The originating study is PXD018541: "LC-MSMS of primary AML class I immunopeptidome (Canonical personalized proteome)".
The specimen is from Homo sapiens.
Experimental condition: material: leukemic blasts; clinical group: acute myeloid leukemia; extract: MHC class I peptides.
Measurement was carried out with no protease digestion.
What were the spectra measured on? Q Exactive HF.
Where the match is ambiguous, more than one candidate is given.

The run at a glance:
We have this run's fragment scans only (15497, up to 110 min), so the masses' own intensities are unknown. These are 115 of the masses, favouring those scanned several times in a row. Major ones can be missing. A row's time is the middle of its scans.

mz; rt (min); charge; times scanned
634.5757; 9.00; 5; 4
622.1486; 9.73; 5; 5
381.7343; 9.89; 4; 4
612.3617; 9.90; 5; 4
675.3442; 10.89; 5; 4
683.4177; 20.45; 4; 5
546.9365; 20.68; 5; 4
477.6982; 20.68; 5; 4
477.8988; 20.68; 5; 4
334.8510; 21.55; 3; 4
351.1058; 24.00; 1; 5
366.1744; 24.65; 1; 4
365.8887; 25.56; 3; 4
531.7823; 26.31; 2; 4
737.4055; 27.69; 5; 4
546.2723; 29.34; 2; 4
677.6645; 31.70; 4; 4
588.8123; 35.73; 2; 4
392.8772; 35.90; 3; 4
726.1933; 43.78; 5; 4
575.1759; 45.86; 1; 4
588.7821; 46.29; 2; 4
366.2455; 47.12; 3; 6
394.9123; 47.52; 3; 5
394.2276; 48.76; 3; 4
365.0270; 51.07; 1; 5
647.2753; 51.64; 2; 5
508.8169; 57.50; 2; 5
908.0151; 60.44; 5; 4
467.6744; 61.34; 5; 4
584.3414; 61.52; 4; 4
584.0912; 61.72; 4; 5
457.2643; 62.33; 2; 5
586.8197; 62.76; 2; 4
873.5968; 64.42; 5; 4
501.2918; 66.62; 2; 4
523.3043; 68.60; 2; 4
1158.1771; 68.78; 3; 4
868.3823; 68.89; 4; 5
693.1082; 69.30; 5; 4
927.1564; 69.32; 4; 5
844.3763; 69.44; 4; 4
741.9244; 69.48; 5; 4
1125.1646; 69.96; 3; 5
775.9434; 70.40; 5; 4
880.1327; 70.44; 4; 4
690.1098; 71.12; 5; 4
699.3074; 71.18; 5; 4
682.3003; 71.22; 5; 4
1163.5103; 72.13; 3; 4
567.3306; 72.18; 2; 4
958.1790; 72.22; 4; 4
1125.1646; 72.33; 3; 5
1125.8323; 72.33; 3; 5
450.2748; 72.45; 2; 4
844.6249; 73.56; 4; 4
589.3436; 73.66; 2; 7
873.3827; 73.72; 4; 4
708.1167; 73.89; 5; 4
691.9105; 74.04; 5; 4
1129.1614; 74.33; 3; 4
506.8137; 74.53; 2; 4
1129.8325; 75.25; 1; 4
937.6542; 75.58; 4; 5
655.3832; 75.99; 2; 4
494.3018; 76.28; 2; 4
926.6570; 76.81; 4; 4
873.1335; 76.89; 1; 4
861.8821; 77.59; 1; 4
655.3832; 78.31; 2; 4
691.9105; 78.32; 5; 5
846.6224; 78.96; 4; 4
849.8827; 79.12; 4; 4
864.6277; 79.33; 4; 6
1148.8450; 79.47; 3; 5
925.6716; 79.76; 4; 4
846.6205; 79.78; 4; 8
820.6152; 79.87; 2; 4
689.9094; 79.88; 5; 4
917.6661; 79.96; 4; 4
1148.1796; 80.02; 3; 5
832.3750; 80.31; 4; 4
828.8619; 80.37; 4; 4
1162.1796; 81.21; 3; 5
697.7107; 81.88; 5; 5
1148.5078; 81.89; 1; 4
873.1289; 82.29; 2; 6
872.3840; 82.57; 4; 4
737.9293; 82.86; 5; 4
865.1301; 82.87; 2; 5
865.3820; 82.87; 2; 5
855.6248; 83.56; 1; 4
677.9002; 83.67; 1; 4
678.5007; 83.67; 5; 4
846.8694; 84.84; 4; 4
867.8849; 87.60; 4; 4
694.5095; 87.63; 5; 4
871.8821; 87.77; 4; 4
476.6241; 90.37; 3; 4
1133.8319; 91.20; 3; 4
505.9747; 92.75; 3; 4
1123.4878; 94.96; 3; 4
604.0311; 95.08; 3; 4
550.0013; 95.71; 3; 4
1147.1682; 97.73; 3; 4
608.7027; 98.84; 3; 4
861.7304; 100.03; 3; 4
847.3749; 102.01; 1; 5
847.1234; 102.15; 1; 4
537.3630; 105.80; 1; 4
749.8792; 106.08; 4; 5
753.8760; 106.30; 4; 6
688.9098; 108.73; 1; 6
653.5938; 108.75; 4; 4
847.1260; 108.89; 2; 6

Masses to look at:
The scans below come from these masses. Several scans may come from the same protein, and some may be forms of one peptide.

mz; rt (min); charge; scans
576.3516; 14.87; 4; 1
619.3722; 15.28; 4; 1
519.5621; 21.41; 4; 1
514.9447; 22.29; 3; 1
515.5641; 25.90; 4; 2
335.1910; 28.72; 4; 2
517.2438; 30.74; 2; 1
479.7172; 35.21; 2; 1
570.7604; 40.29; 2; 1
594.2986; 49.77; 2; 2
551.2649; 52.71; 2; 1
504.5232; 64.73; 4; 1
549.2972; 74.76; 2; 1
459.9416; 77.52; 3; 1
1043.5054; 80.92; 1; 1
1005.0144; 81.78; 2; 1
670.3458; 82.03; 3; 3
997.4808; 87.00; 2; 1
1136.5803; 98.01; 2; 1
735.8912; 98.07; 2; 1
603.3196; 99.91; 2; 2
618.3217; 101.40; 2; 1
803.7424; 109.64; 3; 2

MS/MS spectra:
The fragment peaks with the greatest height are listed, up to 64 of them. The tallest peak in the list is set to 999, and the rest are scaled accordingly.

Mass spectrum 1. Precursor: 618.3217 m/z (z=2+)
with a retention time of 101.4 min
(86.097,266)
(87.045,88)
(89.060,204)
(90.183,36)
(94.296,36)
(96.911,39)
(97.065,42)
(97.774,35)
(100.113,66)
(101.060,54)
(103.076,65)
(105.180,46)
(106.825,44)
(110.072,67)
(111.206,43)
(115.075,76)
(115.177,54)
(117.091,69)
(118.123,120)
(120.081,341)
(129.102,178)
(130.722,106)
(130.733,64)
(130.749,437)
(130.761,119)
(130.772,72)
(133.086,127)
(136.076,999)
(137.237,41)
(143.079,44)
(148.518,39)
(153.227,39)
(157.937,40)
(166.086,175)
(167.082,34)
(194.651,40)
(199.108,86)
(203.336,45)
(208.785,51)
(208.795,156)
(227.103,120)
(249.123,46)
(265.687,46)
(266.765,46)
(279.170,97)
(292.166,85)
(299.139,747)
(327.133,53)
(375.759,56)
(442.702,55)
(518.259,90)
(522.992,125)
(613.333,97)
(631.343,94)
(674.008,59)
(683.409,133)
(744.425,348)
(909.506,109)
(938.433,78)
What each peak is:
- 166.09: y1+ +F
- 279.17: y2+ +L
- 683.41: y5+ +YKL
- 909.51: y7+ +PE
- 327.13: b2+ +YY
- 299.14: a2+
- 199.11: internal PE-CO
- 227.10: internal PE
- 292.17: internal YK
- 518.26: internal PEYK
- 631.34: internal PEYKL
- 744.43: internal PEYKLL
- 86.10: L/I immonium
- 120.08: F immonium
- 136.08: Y immonium
Rank 1: YYPEYKLLF 0.40

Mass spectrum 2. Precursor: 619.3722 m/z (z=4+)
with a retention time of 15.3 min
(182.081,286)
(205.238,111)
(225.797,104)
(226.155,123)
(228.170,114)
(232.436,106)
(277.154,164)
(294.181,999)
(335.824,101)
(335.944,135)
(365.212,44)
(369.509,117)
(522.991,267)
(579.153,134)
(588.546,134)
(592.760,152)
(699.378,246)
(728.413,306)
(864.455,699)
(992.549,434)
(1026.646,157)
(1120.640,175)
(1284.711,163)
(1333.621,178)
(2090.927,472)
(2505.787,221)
What each peak is:
- 294.18: y2+ +KF
- 864.46: y7+
- 992.55: y8+ +K
- 1120.64: y9+ +K
- 728.41: b6+
- 277.15: y2-NH3+
- 228.17: internal VK
Rank 1: TARRKDAKSVKIKKNKDNVKF 0.90

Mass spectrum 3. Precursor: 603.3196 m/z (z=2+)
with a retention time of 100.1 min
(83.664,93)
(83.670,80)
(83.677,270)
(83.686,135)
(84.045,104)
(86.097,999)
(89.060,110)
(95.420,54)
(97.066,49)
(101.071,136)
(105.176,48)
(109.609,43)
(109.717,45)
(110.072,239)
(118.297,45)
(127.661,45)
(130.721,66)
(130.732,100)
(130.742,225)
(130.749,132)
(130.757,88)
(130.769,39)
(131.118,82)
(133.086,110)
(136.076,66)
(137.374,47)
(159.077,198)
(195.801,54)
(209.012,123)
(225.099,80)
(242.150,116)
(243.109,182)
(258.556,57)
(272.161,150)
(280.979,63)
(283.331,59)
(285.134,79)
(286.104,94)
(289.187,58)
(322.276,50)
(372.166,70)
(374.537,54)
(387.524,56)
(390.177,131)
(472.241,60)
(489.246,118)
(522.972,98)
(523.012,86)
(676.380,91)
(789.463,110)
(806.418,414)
What each peak is:
- 243.11: y2+ +HS
- 390.18: y3+ +F
- 489.25: y4+ +V
- 806.42: y7+ +GFL
- 159.08: b2+ +TG
- 272.16: b3+ +L
- 225.10: y2-H2O+
- 372.17: y3-H2O+
- 242.15: internal LQ
- 285.13: internal FH
- 84.05: Q-NH3 immonium
- 86.10: L/I immonium
- 101.07: Q immonium
- 110.07: H immonium
Rank 1: TGLQGFLVFHS 0.99

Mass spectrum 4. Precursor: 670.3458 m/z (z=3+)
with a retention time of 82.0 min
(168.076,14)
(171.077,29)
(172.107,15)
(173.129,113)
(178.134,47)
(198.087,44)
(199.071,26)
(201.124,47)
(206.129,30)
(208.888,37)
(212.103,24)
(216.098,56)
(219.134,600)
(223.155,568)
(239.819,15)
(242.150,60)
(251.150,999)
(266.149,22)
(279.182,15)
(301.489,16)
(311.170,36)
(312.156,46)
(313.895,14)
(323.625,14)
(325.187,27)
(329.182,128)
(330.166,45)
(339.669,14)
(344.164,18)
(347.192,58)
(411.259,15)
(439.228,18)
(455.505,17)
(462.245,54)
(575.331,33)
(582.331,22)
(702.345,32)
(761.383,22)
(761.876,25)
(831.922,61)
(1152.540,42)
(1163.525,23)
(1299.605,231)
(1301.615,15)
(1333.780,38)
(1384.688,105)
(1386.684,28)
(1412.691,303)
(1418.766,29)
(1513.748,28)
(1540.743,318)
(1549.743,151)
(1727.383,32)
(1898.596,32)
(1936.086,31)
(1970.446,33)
What each peak is:
- 219.13: y2+ +SL
- 347.19: y3+ +Q
- 251.15: b2+ +HL
- 462.25: b4+ +PN
- 575.33: b5+ +L
- 1549.74: b13+
- 831.92: b14++ +I
- 201.12: y2-H2O+
- 329.18: y3-H2O+
- 330.17: y3-NH3+
- 761.38: y7-NH3+
- 223.16: a2+
- 198.09: internal QS-H2O
- 212.10: internal PN
- 216.10: internal QS
- 242.15: internal IQ
- 325.19: internal LPN
- 439.23: internal PNLN
Rank 1: HLPNLNEEQRNGFIQSL 0.90

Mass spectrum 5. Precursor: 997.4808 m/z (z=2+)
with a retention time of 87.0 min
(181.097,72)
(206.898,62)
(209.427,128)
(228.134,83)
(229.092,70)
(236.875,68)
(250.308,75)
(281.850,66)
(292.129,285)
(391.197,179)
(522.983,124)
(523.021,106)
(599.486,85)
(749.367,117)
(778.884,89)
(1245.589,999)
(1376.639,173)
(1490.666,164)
What each peak is:
- 1245.59: y11+
- 1376.64: y12+ +M
- 1490.67: y13+ +N
- 292.13: b2+ +YQ
- 391.20: b3+ +V
- 749.37: b6+ +LNM
- 228.13: internal QV
Rank 1: YQVLNMPNLNADQRNGF 0.90

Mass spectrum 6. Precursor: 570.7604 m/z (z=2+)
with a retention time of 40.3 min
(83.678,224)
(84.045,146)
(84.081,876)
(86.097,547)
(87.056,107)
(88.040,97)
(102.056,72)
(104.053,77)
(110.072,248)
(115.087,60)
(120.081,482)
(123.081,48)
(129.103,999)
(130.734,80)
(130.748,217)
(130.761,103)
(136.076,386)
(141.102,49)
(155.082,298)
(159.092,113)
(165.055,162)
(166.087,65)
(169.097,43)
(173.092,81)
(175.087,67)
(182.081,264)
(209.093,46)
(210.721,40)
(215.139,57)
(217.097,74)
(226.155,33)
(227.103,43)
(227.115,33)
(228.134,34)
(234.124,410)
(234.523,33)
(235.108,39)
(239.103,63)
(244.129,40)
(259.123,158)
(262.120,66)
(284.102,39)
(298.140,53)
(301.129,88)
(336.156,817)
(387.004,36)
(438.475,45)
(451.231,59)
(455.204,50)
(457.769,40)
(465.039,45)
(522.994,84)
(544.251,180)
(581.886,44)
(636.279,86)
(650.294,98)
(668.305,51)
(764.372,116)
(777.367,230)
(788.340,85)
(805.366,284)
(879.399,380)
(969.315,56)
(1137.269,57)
What each peak is:
- 182.08: y1+ +Y
- 239.10: y2+ +G
- 336.16: y3+ +P
- 636.28: y5+ +YH
- 764.37: y6+ +K
- 879.40: y7+ +D
- 262.12: b2+ +NF
- 668.31: b5+ +DKY
- 805.37: b6+ +H
- 455.20: y4-H2O+
- 650.29: b5-H2O+
- 788.34: b6-NH3+
- 87.06: a1+
- 234.12: a2+
- 777.37: a6+
- 544.25: internal DKYH
- 84.08: K-NH3 immonium
- 88.04: D immonium
- 110.07: H immonium
- 120.08: F immonium
- 136.08: Y immonium
Rank 1: NFDKYHPGY 0.99

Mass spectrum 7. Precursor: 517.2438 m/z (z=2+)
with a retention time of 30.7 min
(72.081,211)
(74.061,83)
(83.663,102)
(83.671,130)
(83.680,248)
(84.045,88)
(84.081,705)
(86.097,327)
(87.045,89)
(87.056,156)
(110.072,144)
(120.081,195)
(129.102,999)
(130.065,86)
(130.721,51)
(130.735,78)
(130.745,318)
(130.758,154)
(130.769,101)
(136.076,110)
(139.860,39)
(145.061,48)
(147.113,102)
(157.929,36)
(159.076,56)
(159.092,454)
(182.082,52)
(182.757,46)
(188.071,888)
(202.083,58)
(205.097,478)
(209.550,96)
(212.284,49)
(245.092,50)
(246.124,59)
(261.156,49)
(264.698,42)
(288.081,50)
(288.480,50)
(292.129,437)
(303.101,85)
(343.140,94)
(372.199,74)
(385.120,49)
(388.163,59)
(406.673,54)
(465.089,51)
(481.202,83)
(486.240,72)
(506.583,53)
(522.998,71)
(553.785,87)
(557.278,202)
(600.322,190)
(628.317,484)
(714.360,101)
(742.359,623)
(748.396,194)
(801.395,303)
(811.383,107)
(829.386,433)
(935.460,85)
What each peak is:
- 205.10: y1+ +W
- 292.13: y2+ +S
- 145.06: b2+ +GS
- 372.20: b4+ +AR
- 486.24: b6+ +GG
- 557.28: b7+ +A
- 628.32: b8+ +A
- 742.36: b9+ +N
- 829.39: b10+ +S
- 388.16: y3-H2O+
- 811.38: b10-H2O+
- 600.32: a8+
- 714.36: a9+
- 801.40: a10+
- 87.06: N immonium
- 159.09: W immonium
Rank 1: GSARGGAANSW 0.99

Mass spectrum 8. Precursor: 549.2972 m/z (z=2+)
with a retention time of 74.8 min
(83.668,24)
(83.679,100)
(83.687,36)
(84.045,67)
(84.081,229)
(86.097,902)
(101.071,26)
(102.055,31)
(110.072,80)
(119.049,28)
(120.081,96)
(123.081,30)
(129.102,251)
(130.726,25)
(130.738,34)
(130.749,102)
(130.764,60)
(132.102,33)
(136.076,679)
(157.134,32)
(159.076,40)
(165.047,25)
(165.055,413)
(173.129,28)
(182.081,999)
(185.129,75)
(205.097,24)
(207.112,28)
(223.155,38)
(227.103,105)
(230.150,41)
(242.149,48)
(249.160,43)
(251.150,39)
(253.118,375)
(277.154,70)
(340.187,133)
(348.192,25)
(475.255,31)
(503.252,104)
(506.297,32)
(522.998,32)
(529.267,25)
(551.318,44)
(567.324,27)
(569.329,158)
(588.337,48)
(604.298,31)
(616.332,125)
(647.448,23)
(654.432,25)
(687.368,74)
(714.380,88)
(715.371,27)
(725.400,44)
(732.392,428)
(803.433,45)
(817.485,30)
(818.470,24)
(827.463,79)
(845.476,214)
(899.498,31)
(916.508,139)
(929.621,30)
What each peak is:
- 182.08: y1+ +Y
- 253.12: y2+ +A
- 529.27: y4+ +YL
- 230.15: b2+ +KT
- 569.33: b5+ +PEI
- 732.39: b6+ +Y
- 845.48: b7+ +L
- 916.51: b8+ +A
- 348.19: y3-H2O+
- 551.32: b5-H2O+
- 714.38: b6-H2O+
- 715.37: b6-NH3+
- 827.46: b7-H2O+
- 817.49: a7+
- 157.13: internal LA-CO
- 185.13: internal LA
- 227.10: internal PE
- 249.16: internal IY-CO
- 277.15: internal IY
- 340.19: internal PEI
- 503.25: internal PEIY
- 616.33: internal PEIYL
- 687.37: internal PEIYLA
- 84.05: E-H2O immonium
- 84.08: K-NH3 immonium
- 86.10: L/I immonium
- 102.06: E immonium
- 136.08: Y immonium
Rank 1: KTPEIYLAY 0.99

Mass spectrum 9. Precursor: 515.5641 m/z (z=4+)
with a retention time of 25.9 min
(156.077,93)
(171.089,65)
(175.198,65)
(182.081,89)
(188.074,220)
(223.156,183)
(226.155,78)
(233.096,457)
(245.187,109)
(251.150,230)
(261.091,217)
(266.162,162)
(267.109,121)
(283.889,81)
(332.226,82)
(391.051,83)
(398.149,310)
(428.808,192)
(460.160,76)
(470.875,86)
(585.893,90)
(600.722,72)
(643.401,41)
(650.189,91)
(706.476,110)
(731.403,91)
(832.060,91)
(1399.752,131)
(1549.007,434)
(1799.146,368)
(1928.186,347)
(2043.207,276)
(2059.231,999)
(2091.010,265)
What each peak is:
- 245.19: y2+ +LL
- 428.81: y7++
- 585.89: y10++ +KAD
- 706.48: y12++ +KL
- 1549.01: y13+ +H
- 1799.15: y15+ +HI
- 1928.19: y16+ +E
- 643.40: y16+++
- 261.09: b2+ +ME
- 398.15: b3+ +H
- 233.10: a2+
- 2059.23: prec+
- 223.16: internal HI-CO
- 251.15: internal HI
- 266.16: internal HK
- 267.11: internal EH
Rank 1: MEHIHKLKADKARKKLL 0.99

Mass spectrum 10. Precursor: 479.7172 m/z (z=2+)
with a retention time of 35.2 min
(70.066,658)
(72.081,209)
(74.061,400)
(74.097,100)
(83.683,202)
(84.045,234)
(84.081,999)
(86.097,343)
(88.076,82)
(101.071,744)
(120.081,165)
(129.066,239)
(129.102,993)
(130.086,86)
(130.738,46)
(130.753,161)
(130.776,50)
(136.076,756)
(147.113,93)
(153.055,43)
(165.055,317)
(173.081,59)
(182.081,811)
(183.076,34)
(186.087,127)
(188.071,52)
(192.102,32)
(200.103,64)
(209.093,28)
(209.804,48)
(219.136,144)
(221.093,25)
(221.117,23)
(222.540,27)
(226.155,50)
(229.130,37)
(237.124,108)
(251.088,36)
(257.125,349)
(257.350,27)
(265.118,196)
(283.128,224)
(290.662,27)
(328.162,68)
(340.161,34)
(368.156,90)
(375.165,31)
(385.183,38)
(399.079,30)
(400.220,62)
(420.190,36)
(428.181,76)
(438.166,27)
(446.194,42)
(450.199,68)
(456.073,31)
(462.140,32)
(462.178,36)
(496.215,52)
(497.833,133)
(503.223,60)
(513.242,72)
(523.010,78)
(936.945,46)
What each peak is:
- 182.08: y1+ +Y
- 283.13: y2+ +T
- 446.19: y3+ +Y
- 129.07: b2+ +GA
- 257.13: b3+ +Q
- 328.16: b4+ +A
- 385.18: b5+ +G
- 513.24: b6+ +Q
- 265.12: y2-H2O+
- 428.18: y3-H2O+
- 368.16: b5-NH3+
- 496.22: b6-NH3+
- 101.07: a2+
- 229.13: a3+
- 420.19: internal AGQY
- 450.20: internal GQYT
- 74.06: T immonium
- 84.05: Q-NH3 immonium
- 136.08: Y immonium
Rank 1: GAQAGQYTY 0.99

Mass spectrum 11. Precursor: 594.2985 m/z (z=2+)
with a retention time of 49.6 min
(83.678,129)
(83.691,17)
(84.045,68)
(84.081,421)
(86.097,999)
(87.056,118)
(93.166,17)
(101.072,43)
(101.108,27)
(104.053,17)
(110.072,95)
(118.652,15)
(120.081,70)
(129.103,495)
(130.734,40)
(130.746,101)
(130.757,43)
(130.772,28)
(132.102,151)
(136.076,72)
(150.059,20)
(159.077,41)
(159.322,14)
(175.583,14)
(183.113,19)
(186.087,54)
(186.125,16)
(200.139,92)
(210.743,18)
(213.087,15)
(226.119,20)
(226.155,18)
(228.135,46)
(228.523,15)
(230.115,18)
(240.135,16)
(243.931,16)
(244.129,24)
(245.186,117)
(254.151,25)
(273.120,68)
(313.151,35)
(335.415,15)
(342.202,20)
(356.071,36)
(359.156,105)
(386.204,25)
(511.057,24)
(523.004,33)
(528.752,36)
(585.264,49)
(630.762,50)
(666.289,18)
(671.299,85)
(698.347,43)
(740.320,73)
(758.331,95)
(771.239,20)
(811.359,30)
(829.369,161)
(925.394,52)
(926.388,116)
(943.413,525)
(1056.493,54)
What each peak is:
- 132.10: y1+ +L
- 245.19: y2+ +L
- 244.13: b2+ +KD
- 359.16: b3+ +D
- 671.30: b6+ +PSQ
- 758.33: b7+ +S
- 829.37: b8+ +A
- 943.41: b9+ +N
- 1056.49: b10+ +L
- 528.75: b10++
- 342.20: y3-NH3+
- 226.12: b2-H2O+
- 740.32: b7-H2O+
- 811.36: b8-H2O+
- 925.39: b9-H2O+
- 926.39: b9-NH3+
- 101.11: a1+
- 159.08: internal SA
- 186.09: internal AN
- 200.14: internal NL-CO
- 213.09: internal DP
- 228.14: internal NL
- 273.12: internal SAN
- 313.15: internal PSQ
- 386.20: internal SANL
- 585.26: internal PSQSAN
- 84.05: Q-NH3 immonium
- 84.08: K-NH3 immonium
- 86.10: L/I immonium
- 87.06: N immonium
- 101.07: Q immonium
Rank 1: KDDPSQSANLL 0.99

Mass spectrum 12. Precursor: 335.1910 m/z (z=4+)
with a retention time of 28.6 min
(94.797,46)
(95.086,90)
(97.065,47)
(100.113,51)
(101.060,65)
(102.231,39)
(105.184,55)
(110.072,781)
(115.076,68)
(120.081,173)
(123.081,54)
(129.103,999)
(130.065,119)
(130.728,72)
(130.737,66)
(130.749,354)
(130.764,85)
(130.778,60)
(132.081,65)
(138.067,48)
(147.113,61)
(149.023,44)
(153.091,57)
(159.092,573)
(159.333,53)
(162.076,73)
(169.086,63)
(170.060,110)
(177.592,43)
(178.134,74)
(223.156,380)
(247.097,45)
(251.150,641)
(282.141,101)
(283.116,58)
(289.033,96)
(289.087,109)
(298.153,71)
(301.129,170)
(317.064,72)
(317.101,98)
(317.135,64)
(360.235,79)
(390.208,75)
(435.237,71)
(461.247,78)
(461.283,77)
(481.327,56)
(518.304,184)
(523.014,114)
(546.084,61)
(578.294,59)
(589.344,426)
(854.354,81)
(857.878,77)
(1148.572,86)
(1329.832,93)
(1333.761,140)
What each peak is:
- 147.11: y1+ +K
- 360.24: y3+ +GR
- 461.28: y4+ +T
- 518.30: y5+ +G
- 589.34: y6+ +A
- 251.15: b2+ +HL
- 435.24: b4+ +PS
- 129.10: y1-H2O+
- 223.16: a2+
- 110.07: H immonium
- 159.09: W immonium
Rank 1: HLPSWKAGTGRK 0.99

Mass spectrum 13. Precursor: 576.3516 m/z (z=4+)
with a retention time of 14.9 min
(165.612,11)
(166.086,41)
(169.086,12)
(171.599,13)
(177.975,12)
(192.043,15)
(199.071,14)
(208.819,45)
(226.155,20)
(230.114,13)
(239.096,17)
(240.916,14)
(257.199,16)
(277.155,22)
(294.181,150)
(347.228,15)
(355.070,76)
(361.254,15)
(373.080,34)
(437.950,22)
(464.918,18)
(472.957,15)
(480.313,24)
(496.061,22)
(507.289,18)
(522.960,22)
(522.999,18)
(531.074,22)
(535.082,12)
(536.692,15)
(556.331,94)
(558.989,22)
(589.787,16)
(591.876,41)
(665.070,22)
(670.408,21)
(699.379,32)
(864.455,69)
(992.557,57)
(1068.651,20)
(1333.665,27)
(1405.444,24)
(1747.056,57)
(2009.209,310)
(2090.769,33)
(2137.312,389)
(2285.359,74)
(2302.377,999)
Against scan 2, this peptide measures about 172.08 Da lighter. The peaks in common include that scan's y2+, y7+ and y8+. Shifted by that mass: that scan's b6+ to 556.33 (b4+ here).
What each peak is:
- 166.09: y1+ +F
- 294.18: y2+ +K
- 507.29: y4+ +NV
- 864.46: y7+ +NKD
- 992.56: y8+ +K
- 1747.06: y15+
- 556.33: b4+
- 591.88: b10++
- 480.31: b12+++ +KK
- 2009.21: b17+
- 670.41: b17+++
- 2137.31: b18+ +K
- 277.16: y2-NH3+
- 2302.38: prec+
- 257.20: internal KK
Rank 1: RRKDAKSVKIKKNKDNVKF 0.90

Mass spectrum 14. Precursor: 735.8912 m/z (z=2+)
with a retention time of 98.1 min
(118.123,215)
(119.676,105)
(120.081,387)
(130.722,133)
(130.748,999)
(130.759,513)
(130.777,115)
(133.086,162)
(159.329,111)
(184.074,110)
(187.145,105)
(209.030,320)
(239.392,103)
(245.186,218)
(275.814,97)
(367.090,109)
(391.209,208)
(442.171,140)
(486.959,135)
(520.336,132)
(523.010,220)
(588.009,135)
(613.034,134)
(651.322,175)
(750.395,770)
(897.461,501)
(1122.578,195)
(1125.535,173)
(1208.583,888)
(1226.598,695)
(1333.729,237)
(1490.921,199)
What each peak is:
- 245.19: y2+ +IL
- 391.21: b3+ +RFS
- 651.32: b5+ +PY
- 750.40: b6+ +V
- 897.46: b7+ +F
- 1226.60: b11+
- 1208.58: b11-H2O+
- 120.08: F immonium
Rank 1: RFSPYVFNGGTIL 0.99

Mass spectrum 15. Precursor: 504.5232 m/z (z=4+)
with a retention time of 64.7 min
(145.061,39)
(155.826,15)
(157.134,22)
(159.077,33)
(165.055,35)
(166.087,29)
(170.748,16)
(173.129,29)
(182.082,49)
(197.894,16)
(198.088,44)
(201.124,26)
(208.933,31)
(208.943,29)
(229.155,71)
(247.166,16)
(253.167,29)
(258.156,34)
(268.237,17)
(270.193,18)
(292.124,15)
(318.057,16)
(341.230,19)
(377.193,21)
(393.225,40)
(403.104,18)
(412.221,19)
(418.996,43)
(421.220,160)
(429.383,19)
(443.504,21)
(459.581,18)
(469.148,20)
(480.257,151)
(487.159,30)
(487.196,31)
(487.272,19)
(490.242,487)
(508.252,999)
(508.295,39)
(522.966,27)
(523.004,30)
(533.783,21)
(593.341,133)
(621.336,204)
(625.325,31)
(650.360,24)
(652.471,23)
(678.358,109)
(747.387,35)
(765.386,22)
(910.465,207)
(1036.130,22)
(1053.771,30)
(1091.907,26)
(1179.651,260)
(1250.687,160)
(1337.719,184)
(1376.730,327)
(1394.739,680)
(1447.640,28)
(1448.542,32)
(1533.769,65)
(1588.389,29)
What each peak is:
- 182.08: y1+ +Y
- 910.47: y8+
- 533.78: y9++ +R
- 1179.65: y10+ +L
- 1250.69: y11+ +A
- 1337.72: y12+ +S
- 1394.74: y13+ +G
- 258.16: b2+ +RT
- 421.22: b3+ +Y
- 508.25: b4+ +S
- 621.34: b5+ +L
- 678.36: b6+ +G
- 765.39: b7+ +S
- 1376.73: y13-H2O+
- 490.24: b4-H2O+
- 393.23: a3+
- 480.26: a4+
- 593.34: a5+
- 650.36: a6+
- 145.06: internal GS
- 159.08: internal SA
- 173.13: internal SL-CO
- 201.12: internal SL
- 270.19: internal LR
- 341.23: internal ALR
Rank 1: RTYSLGSALRPSTSRSLY 0.99

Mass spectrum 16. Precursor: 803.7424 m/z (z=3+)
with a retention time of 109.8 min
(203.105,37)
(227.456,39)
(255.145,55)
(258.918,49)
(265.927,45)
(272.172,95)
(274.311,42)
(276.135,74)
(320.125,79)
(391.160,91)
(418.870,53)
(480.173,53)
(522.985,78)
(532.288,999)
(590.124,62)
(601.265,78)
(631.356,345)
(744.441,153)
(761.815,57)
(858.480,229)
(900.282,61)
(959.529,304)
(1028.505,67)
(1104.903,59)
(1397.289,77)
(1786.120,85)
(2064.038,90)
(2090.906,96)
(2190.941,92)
What each peak is:
- 272.17: y2+ +PR
- 532.29: y4+ +PY
- 631.36: y5+ +V
- 744.44: y6+ +L
- 858.48: y7+ +N
- 959.53: y8+ +T
- 320.13: b3+ +FDG
- 391.16: b4+ +A
- 255.15: y2-NH3+
- 601.27: b6-NH3+
- 1028.51: b10-H2O+
- 276.14: internal FQ
Rank 1: FDGALNVDLTEFQTNLVPYPR 0.90

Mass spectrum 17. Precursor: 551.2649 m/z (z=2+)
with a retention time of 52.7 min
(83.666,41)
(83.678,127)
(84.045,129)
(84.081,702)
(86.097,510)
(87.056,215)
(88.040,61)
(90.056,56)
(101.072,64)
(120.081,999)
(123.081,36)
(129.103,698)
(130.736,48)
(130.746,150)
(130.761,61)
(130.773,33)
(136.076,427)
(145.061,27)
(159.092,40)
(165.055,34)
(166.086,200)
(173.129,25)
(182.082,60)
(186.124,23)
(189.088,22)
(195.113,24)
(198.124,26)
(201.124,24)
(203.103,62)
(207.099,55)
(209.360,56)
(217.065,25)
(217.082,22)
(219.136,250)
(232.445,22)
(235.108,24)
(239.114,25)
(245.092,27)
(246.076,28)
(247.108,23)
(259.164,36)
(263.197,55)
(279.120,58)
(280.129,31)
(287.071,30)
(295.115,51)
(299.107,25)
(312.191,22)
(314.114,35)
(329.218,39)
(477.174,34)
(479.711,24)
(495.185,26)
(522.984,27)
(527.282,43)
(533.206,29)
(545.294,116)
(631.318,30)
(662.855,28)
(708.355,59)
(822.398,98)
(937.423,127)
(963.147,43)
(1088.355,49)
What each peak is:
- 166.09: y1+ +F
- 280.13: y2+ +N
- 329.22: b3+ +KSL
- 545.29: b5+ +SE
- 708.36: b6+ +Y
- 822.40: b7+ +N
- 198.12: b2-H2O+
- 312.19: b3-NH3+
- 527.28: b5-H2O+
- 84.05: E-H2O immonium
- 84.08: K-NH3 immonium
- 86.10: L/I immonium
- 87.06: N immonium
- 120.08: F immonium
- 136.08: Y immonium
Rank 1: KSLSEYNNF 0.99

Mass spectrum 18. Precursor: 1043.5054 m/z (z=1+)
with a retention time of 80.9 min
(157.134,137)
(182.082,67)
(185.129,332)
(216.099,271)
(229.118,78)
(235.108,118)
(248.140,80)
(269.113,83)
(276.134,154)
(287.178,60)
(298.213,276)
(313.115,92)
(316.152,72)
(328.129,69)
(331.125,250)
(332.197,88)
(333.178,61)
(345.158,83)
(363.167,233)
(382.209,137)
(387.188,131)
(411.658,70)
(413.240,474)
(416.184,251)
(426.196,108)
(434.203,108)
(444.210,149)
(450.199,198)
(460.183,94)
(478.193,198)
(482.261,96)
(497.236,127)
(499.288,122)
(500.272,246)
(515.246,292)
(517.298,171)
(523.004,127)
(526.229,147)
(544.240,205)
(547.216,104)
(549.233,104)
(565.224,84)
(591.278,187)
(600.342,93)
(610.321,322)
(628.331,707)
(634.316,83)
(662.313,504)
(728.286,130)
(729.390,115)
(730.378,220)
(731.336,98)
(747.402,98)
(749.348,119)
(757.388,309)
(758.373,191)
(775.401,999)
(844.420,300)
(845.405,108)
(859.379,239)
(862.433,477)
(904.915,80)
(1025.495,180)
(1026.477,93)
What each peak is:
- 182.08: y1+ +Y
- 269.11: y2+ +S
- 416.18: y3+ +F
- 544.24: y4+ +Q
- 859.38: y7+ +LDS
- 185.13: b2+ +AL
- 298.21: b3+ +L
- 413.24: b4+ +D
- 500.27: b5+ +S
- 628.33: b6+ +Q
- 775.40: b7+ +F
- 862.43: b8+ +S
- 526.23: y4-H2O+
- 728.29: y6-H2O+
- 482.26: b5-H2O+
- 610.32: b6-H2O+
- 757.39: b7-H2O+
- 758.37: b7-NH3+
- 844.42: b8-H2O+
- 845.41: b8-NH3+
- 157.13: a2+
- 747.40: a7+
- 1025.50: prec-H2O+
- 1026.48: prec-NH3+
- 216.10: internal SQ
- 229.12: internal LD
- 235.11: internal FS
- 248.14: internal QF-CO
- 276.13: internal QF
- 313.12: internal DSQ-H2O
- 316.15: internal LDS
- 331.13: internal DSQ
- 345.16: internal SQF-H2O
- 363.17: internal SQF
- 444.21: internal LDSQ
- 450.20: internal SQFS
- 478.19: internal DSQF
Rank 1: ALLDSQFSY 0.99

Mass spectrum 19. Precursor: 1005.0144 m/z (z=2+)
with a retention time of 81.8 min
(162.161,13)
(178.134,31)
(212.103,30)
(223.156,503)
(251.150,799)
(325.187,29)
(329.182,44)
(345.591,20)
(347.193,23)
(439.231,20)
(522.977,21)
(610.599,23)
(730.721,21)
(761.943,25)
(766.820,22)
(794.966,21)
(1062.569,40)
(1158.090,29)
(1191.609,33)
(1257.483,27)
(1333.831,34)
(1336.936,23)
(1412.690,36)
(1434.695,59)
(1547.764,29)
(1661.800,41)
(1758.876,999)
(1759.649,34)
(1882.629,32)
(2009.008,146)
What each peak is:
- 347.19: y3+ +QSL
- 1062.57: y9+
- 1191.61: y10+ +E
- 1434.70: y12+ +NE
- 1758.88: y15+ +PNL
- 251.15: b2+ +HL
- 329.18: y3-H2O+
- 223.16: a2+
- 2009.01: prec+
- 212.10: internal PN
- 325.19: internal LPN
- 439.23: internal PNLN
Rank 1: HLPNLNEEQRNGFIQSL 0.90

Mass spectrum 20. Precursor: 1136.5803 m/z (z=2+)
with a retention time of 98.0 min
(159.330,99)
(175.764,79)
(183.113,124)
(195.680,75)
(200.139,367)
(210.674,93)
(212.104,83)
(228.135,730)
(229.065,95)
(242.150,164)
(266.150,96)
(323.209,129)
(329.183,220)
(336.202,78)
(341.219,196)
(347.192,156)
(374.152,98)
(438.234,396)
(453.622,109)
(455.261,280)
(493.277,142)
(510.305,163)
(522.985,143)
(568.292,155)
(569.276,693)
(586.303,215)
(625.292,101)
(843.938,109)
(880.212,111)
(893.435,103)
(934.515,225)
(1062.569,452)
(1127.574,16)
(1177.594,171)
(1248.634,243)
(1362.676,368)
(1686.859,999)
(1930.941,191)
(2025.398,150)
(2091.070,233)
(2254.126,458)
What each peak is:
- 347.19: y3+ +QSL
- 934.52: y8+
- 1062.57: y9+ +Q
- 1177.59: y10+ +D
- 1248.63: y11+ +A
- 1362.68: y12+ +N
- 1686.86: y15+ +PNL
- 843.94: y15++
- 228.14: b2+ +QV
- 341.22: b3+ +L
- 455.26: b4+ +N
- 586.30: b5+ +M
- 329.18: y3-H2O+
- 323.21: b3-H2O+
- 438.23: b4-NH3+
- 568.29: b5-H2O+
- 569.28: b5-NH3+
- 200.14: a2+
- 1127.57: prec-H2O++
- 212.10: internal PN
- 242.15: internal IQ
- 625.29: internal PNLNAD
Rank 1: QVLNMPNLNADQRNGFIQSL 0.98

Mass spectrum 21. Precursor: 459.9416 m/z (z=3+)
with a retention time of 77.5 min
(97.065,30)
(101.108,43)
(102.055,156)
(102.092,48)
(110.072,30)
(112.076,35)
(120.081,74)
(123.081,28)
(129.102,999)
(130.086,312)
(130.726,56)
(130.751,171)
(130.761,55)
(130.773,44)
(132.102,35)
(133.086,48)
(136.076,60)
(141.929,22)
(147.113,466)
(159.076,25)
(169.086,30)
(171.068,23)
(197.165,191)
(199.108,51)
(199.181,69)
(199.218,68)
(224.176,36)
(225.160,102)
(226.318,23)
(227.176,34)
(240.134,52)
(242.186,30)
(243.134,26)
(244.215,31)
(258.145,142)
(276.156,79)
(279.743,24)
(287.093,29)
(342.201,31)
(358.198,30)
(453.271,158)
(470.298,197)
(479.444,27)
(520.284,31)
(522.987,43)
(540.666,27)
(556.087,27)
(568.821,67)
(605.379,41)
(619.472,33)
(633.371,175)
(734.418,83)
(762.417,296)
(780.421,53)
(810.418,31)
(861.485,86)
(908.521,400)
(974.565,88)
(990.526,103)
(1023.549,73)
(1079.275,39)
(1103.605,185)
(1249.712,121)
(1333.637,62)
What each peak is:
- 147.11: y1+ +K
- 276.16: y2+ +E
- 908.52: y7+
- 1023.55: y8+ +D
- 568.82: y9++ +L
- 1249.71: y10+ +L
- 242.19: b2+ +KL
- 470.30: b4+ +LD
- 129.10: y1-H2O+
- 130.09: y1-NH3+
- 258.15: y2-H2O+
- 224.18: b2-H2O+
- 225.16: b2-NH3+
- 453.27: b4-NH3+
- 101.11: a1+
- 342.20: internal LLD
- 102.06: E immonium
- 136.08: Y immonium
Rank 1: KLLDIRSYLEK 0.99

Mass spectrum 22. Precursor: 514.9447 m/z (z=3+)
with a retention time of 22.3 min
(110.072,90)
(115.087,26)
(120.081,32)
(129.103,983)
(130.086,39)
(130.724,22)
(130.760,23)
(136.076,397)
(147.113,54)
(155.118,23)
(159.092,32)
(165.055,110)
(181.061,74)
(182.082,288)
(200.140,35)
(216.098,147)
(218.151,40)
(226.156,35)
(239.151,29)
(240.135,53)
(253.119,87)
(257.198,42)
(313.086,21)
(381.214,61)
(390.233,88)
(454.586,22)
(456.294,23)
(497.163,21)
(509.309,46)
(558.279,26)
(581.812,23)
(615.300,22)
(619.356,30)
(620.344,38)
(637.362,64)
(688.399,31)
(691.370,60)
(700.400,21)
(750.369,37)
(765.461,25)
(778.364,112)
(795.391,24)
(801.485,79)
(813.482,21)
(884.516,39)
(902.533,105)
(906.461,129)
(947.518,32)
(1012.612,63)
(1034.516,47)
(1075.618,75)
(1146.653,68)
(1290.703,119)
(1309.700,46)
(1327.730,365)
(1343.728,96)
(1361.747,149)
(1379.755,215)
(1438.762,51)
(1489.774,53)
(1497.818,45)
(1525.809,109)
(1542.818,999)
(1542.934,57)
What each peak is:
- 182.08: y1+ +Y
- 253.12: y2+ +A
- 381.21: y3+ +K
- 509.31: y4+ +K
- 637.36: y5+ +Q
- 765.46: y6+ +K
- 1327.73: y10+
- 216.10: b2+ +SQ
- 558.28: b4+ +WR
- 615.30: b5+ +G
- 778.36: b6+ +Y
- 906.46: b7+ +K
- 1034.52: b8+ +Q
- 581.81: b9++ +K
- 1290.70: b10+ +K
- 1361.75: b11+ +A
- 620.34: y5-NH3+
- 1438.76: y11-NH3+
- 1343.73: b11-H2O+
- 750.37: a6+
- 1542.82: prec+
- 456.29: internal QKKA
- 136.08: Y immonium
- 159.09: W immonium
Rank 1: SQWRGYKQKKAY 0.99

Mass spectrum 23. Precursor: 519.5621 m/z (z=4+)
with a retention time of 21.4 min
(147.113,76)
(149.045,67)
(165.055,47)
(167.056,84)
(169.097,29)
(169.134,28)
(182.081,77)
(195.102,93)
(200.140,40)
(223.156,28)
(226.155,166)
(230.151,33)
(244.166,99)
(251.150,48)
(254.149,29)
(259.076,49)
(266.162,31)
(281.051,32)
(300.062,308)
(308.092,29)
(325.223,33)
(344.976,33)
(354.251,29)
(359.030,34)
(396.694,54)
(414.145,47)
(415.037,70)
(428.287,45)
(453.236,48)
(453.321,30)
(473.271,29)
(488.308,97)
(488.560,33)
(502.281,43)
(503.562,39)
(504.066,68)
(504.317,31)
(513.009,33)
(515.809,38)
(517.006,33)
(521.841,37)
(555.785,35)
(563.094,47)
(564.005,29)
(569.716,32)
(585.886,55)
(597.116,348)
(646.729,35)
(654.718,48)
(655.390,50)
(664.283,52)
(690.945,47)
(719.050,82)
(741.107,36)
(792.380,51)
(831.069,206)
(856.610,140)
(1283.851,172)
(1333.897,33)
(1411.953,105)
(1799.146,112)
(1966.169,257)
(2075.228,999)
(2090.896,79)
Relative to scan 9, the neutral mass is about 15.99 Da heavier. Recurring here: that scan's y10++ and y15+. Shifted by that mass: scan 9's b3+ to 414.15.
What each peak is:
- 856.61: y7+
- 521.84: y9++ +AD
- 585.89: y10++ +K
- 1283.85: y11+ +L
- 1411.95: y12+ +K
- 517.01: y13+++ +H
- 1799.15: y15+ +HI
- 414.15: b3+ +M[+15.9949]EH
- 664.28: b5+ +IH
- 792.38: b6+ +K
- 396.69: b6++
- 453.24: b7++ +L
- 259.08: b2-H2O+
- 503.56: prec-CH4SO++++
- 2075.23: prec+
Rank 1: M[+15.9949]EHIHKLKADKARKKLL 0.99

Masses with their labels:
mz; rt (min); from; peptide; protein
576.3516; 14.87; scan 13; RRKDAKSVKIKKNKDNVKF; RPL38
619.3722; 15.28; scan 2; TARRKDAKSVKIKKNKDNVKF; RPL38
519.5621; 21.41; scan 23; M[+15.9949]EHIHKLKADKARKKLL; RPL19
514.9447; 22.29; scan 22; SQWRGYKQKKAY; IQGAP1
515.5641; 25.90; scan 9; MEHIHKLKADKARKKLL; RPL19
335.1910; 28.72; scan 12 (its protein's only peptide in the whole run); HLPSWKAGTGRK; ZNF22 (rests on one peptide)
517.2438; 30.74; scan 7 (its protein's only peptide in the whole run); GSARGGAANSW; APOBR (rests on one peptide)
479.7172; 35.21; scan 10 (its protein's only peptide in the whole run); GAQAGQYTY; DDX17 (rests on one peptide)
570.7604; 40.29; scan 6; NFDKYHPGY; RPL27A
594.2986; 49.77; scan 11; KDDPSQSANLL; spa of Staphylococcus aureus, a contaminant
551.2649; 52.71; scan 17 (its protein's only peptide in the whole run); KSLSEYNNF; POLR2A (rests on one peptide)
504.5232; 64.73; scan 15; RTYSLGSALRPSTSRSLY; VIM
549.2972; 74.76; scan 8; KTPEIYLAY; SMARCC1 (or a close relative)
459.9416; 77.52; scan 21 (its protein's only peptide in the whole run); KLLDIRSYLEK; PSMD7 (rests on one peptide)
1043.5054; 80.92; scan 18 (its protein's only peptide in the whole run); ALLDSQFSY; EIF3H (rests on one peptide)
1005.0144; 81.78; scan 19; HLPNLNEEQRNGFIQSL; spa of Staphylococcus aureus, a contaminant
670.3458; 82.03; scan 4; HLPNLNEEQRNGFIQSL; spa of Staphylococcus aureus, a contaminant
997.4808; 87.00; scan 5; YQVLNMPNLNADQRNGF; spa of Staphylococcus aureus, a contaminant
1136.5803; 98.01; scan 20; QVLNMPNLNADQRNGFIQSL; spa of Staphylococcus aureus, a contaminant
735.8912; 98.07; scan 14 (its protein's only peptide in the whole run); RFSPYVFNGGTIL; PSMB1 (rests on one peptide)
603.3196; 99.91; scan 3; TGLQGFLVFHS; TUBA1B (or a close relative)
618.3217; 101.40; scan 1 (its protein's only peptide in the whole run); YYPEYKLLF (only a guess); ATP6V0D1, if the peptide is right (rests on one peptide)
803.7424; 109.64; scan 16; FDGALNVDLTEFQTNLVPYPR; TUBA1B (or a close relative)

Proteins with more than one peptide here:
- Scans 2 and 13: 2 peptides of Large ribosomal subunit protein eL38 (RPL38, P63173). These scans cover residues 14-34 of its 70 residues.
- Scans 3 and 16: 2 peptides of Tubulin alpha-1B chain (TUBA1B, P68363). These scans cover residues 130-140 and 244-264 of its 451 residues. Each could also come from a close relative.
- Scans 4, 5, 11, 19 and 20: 4 peptides of Immunoglobulin G-binding protein A (spa, P38507, Staphylococcus aureus), a common contaminant. These scans cover residues 48-68, 188-198 and 229-245 of its 508 residues.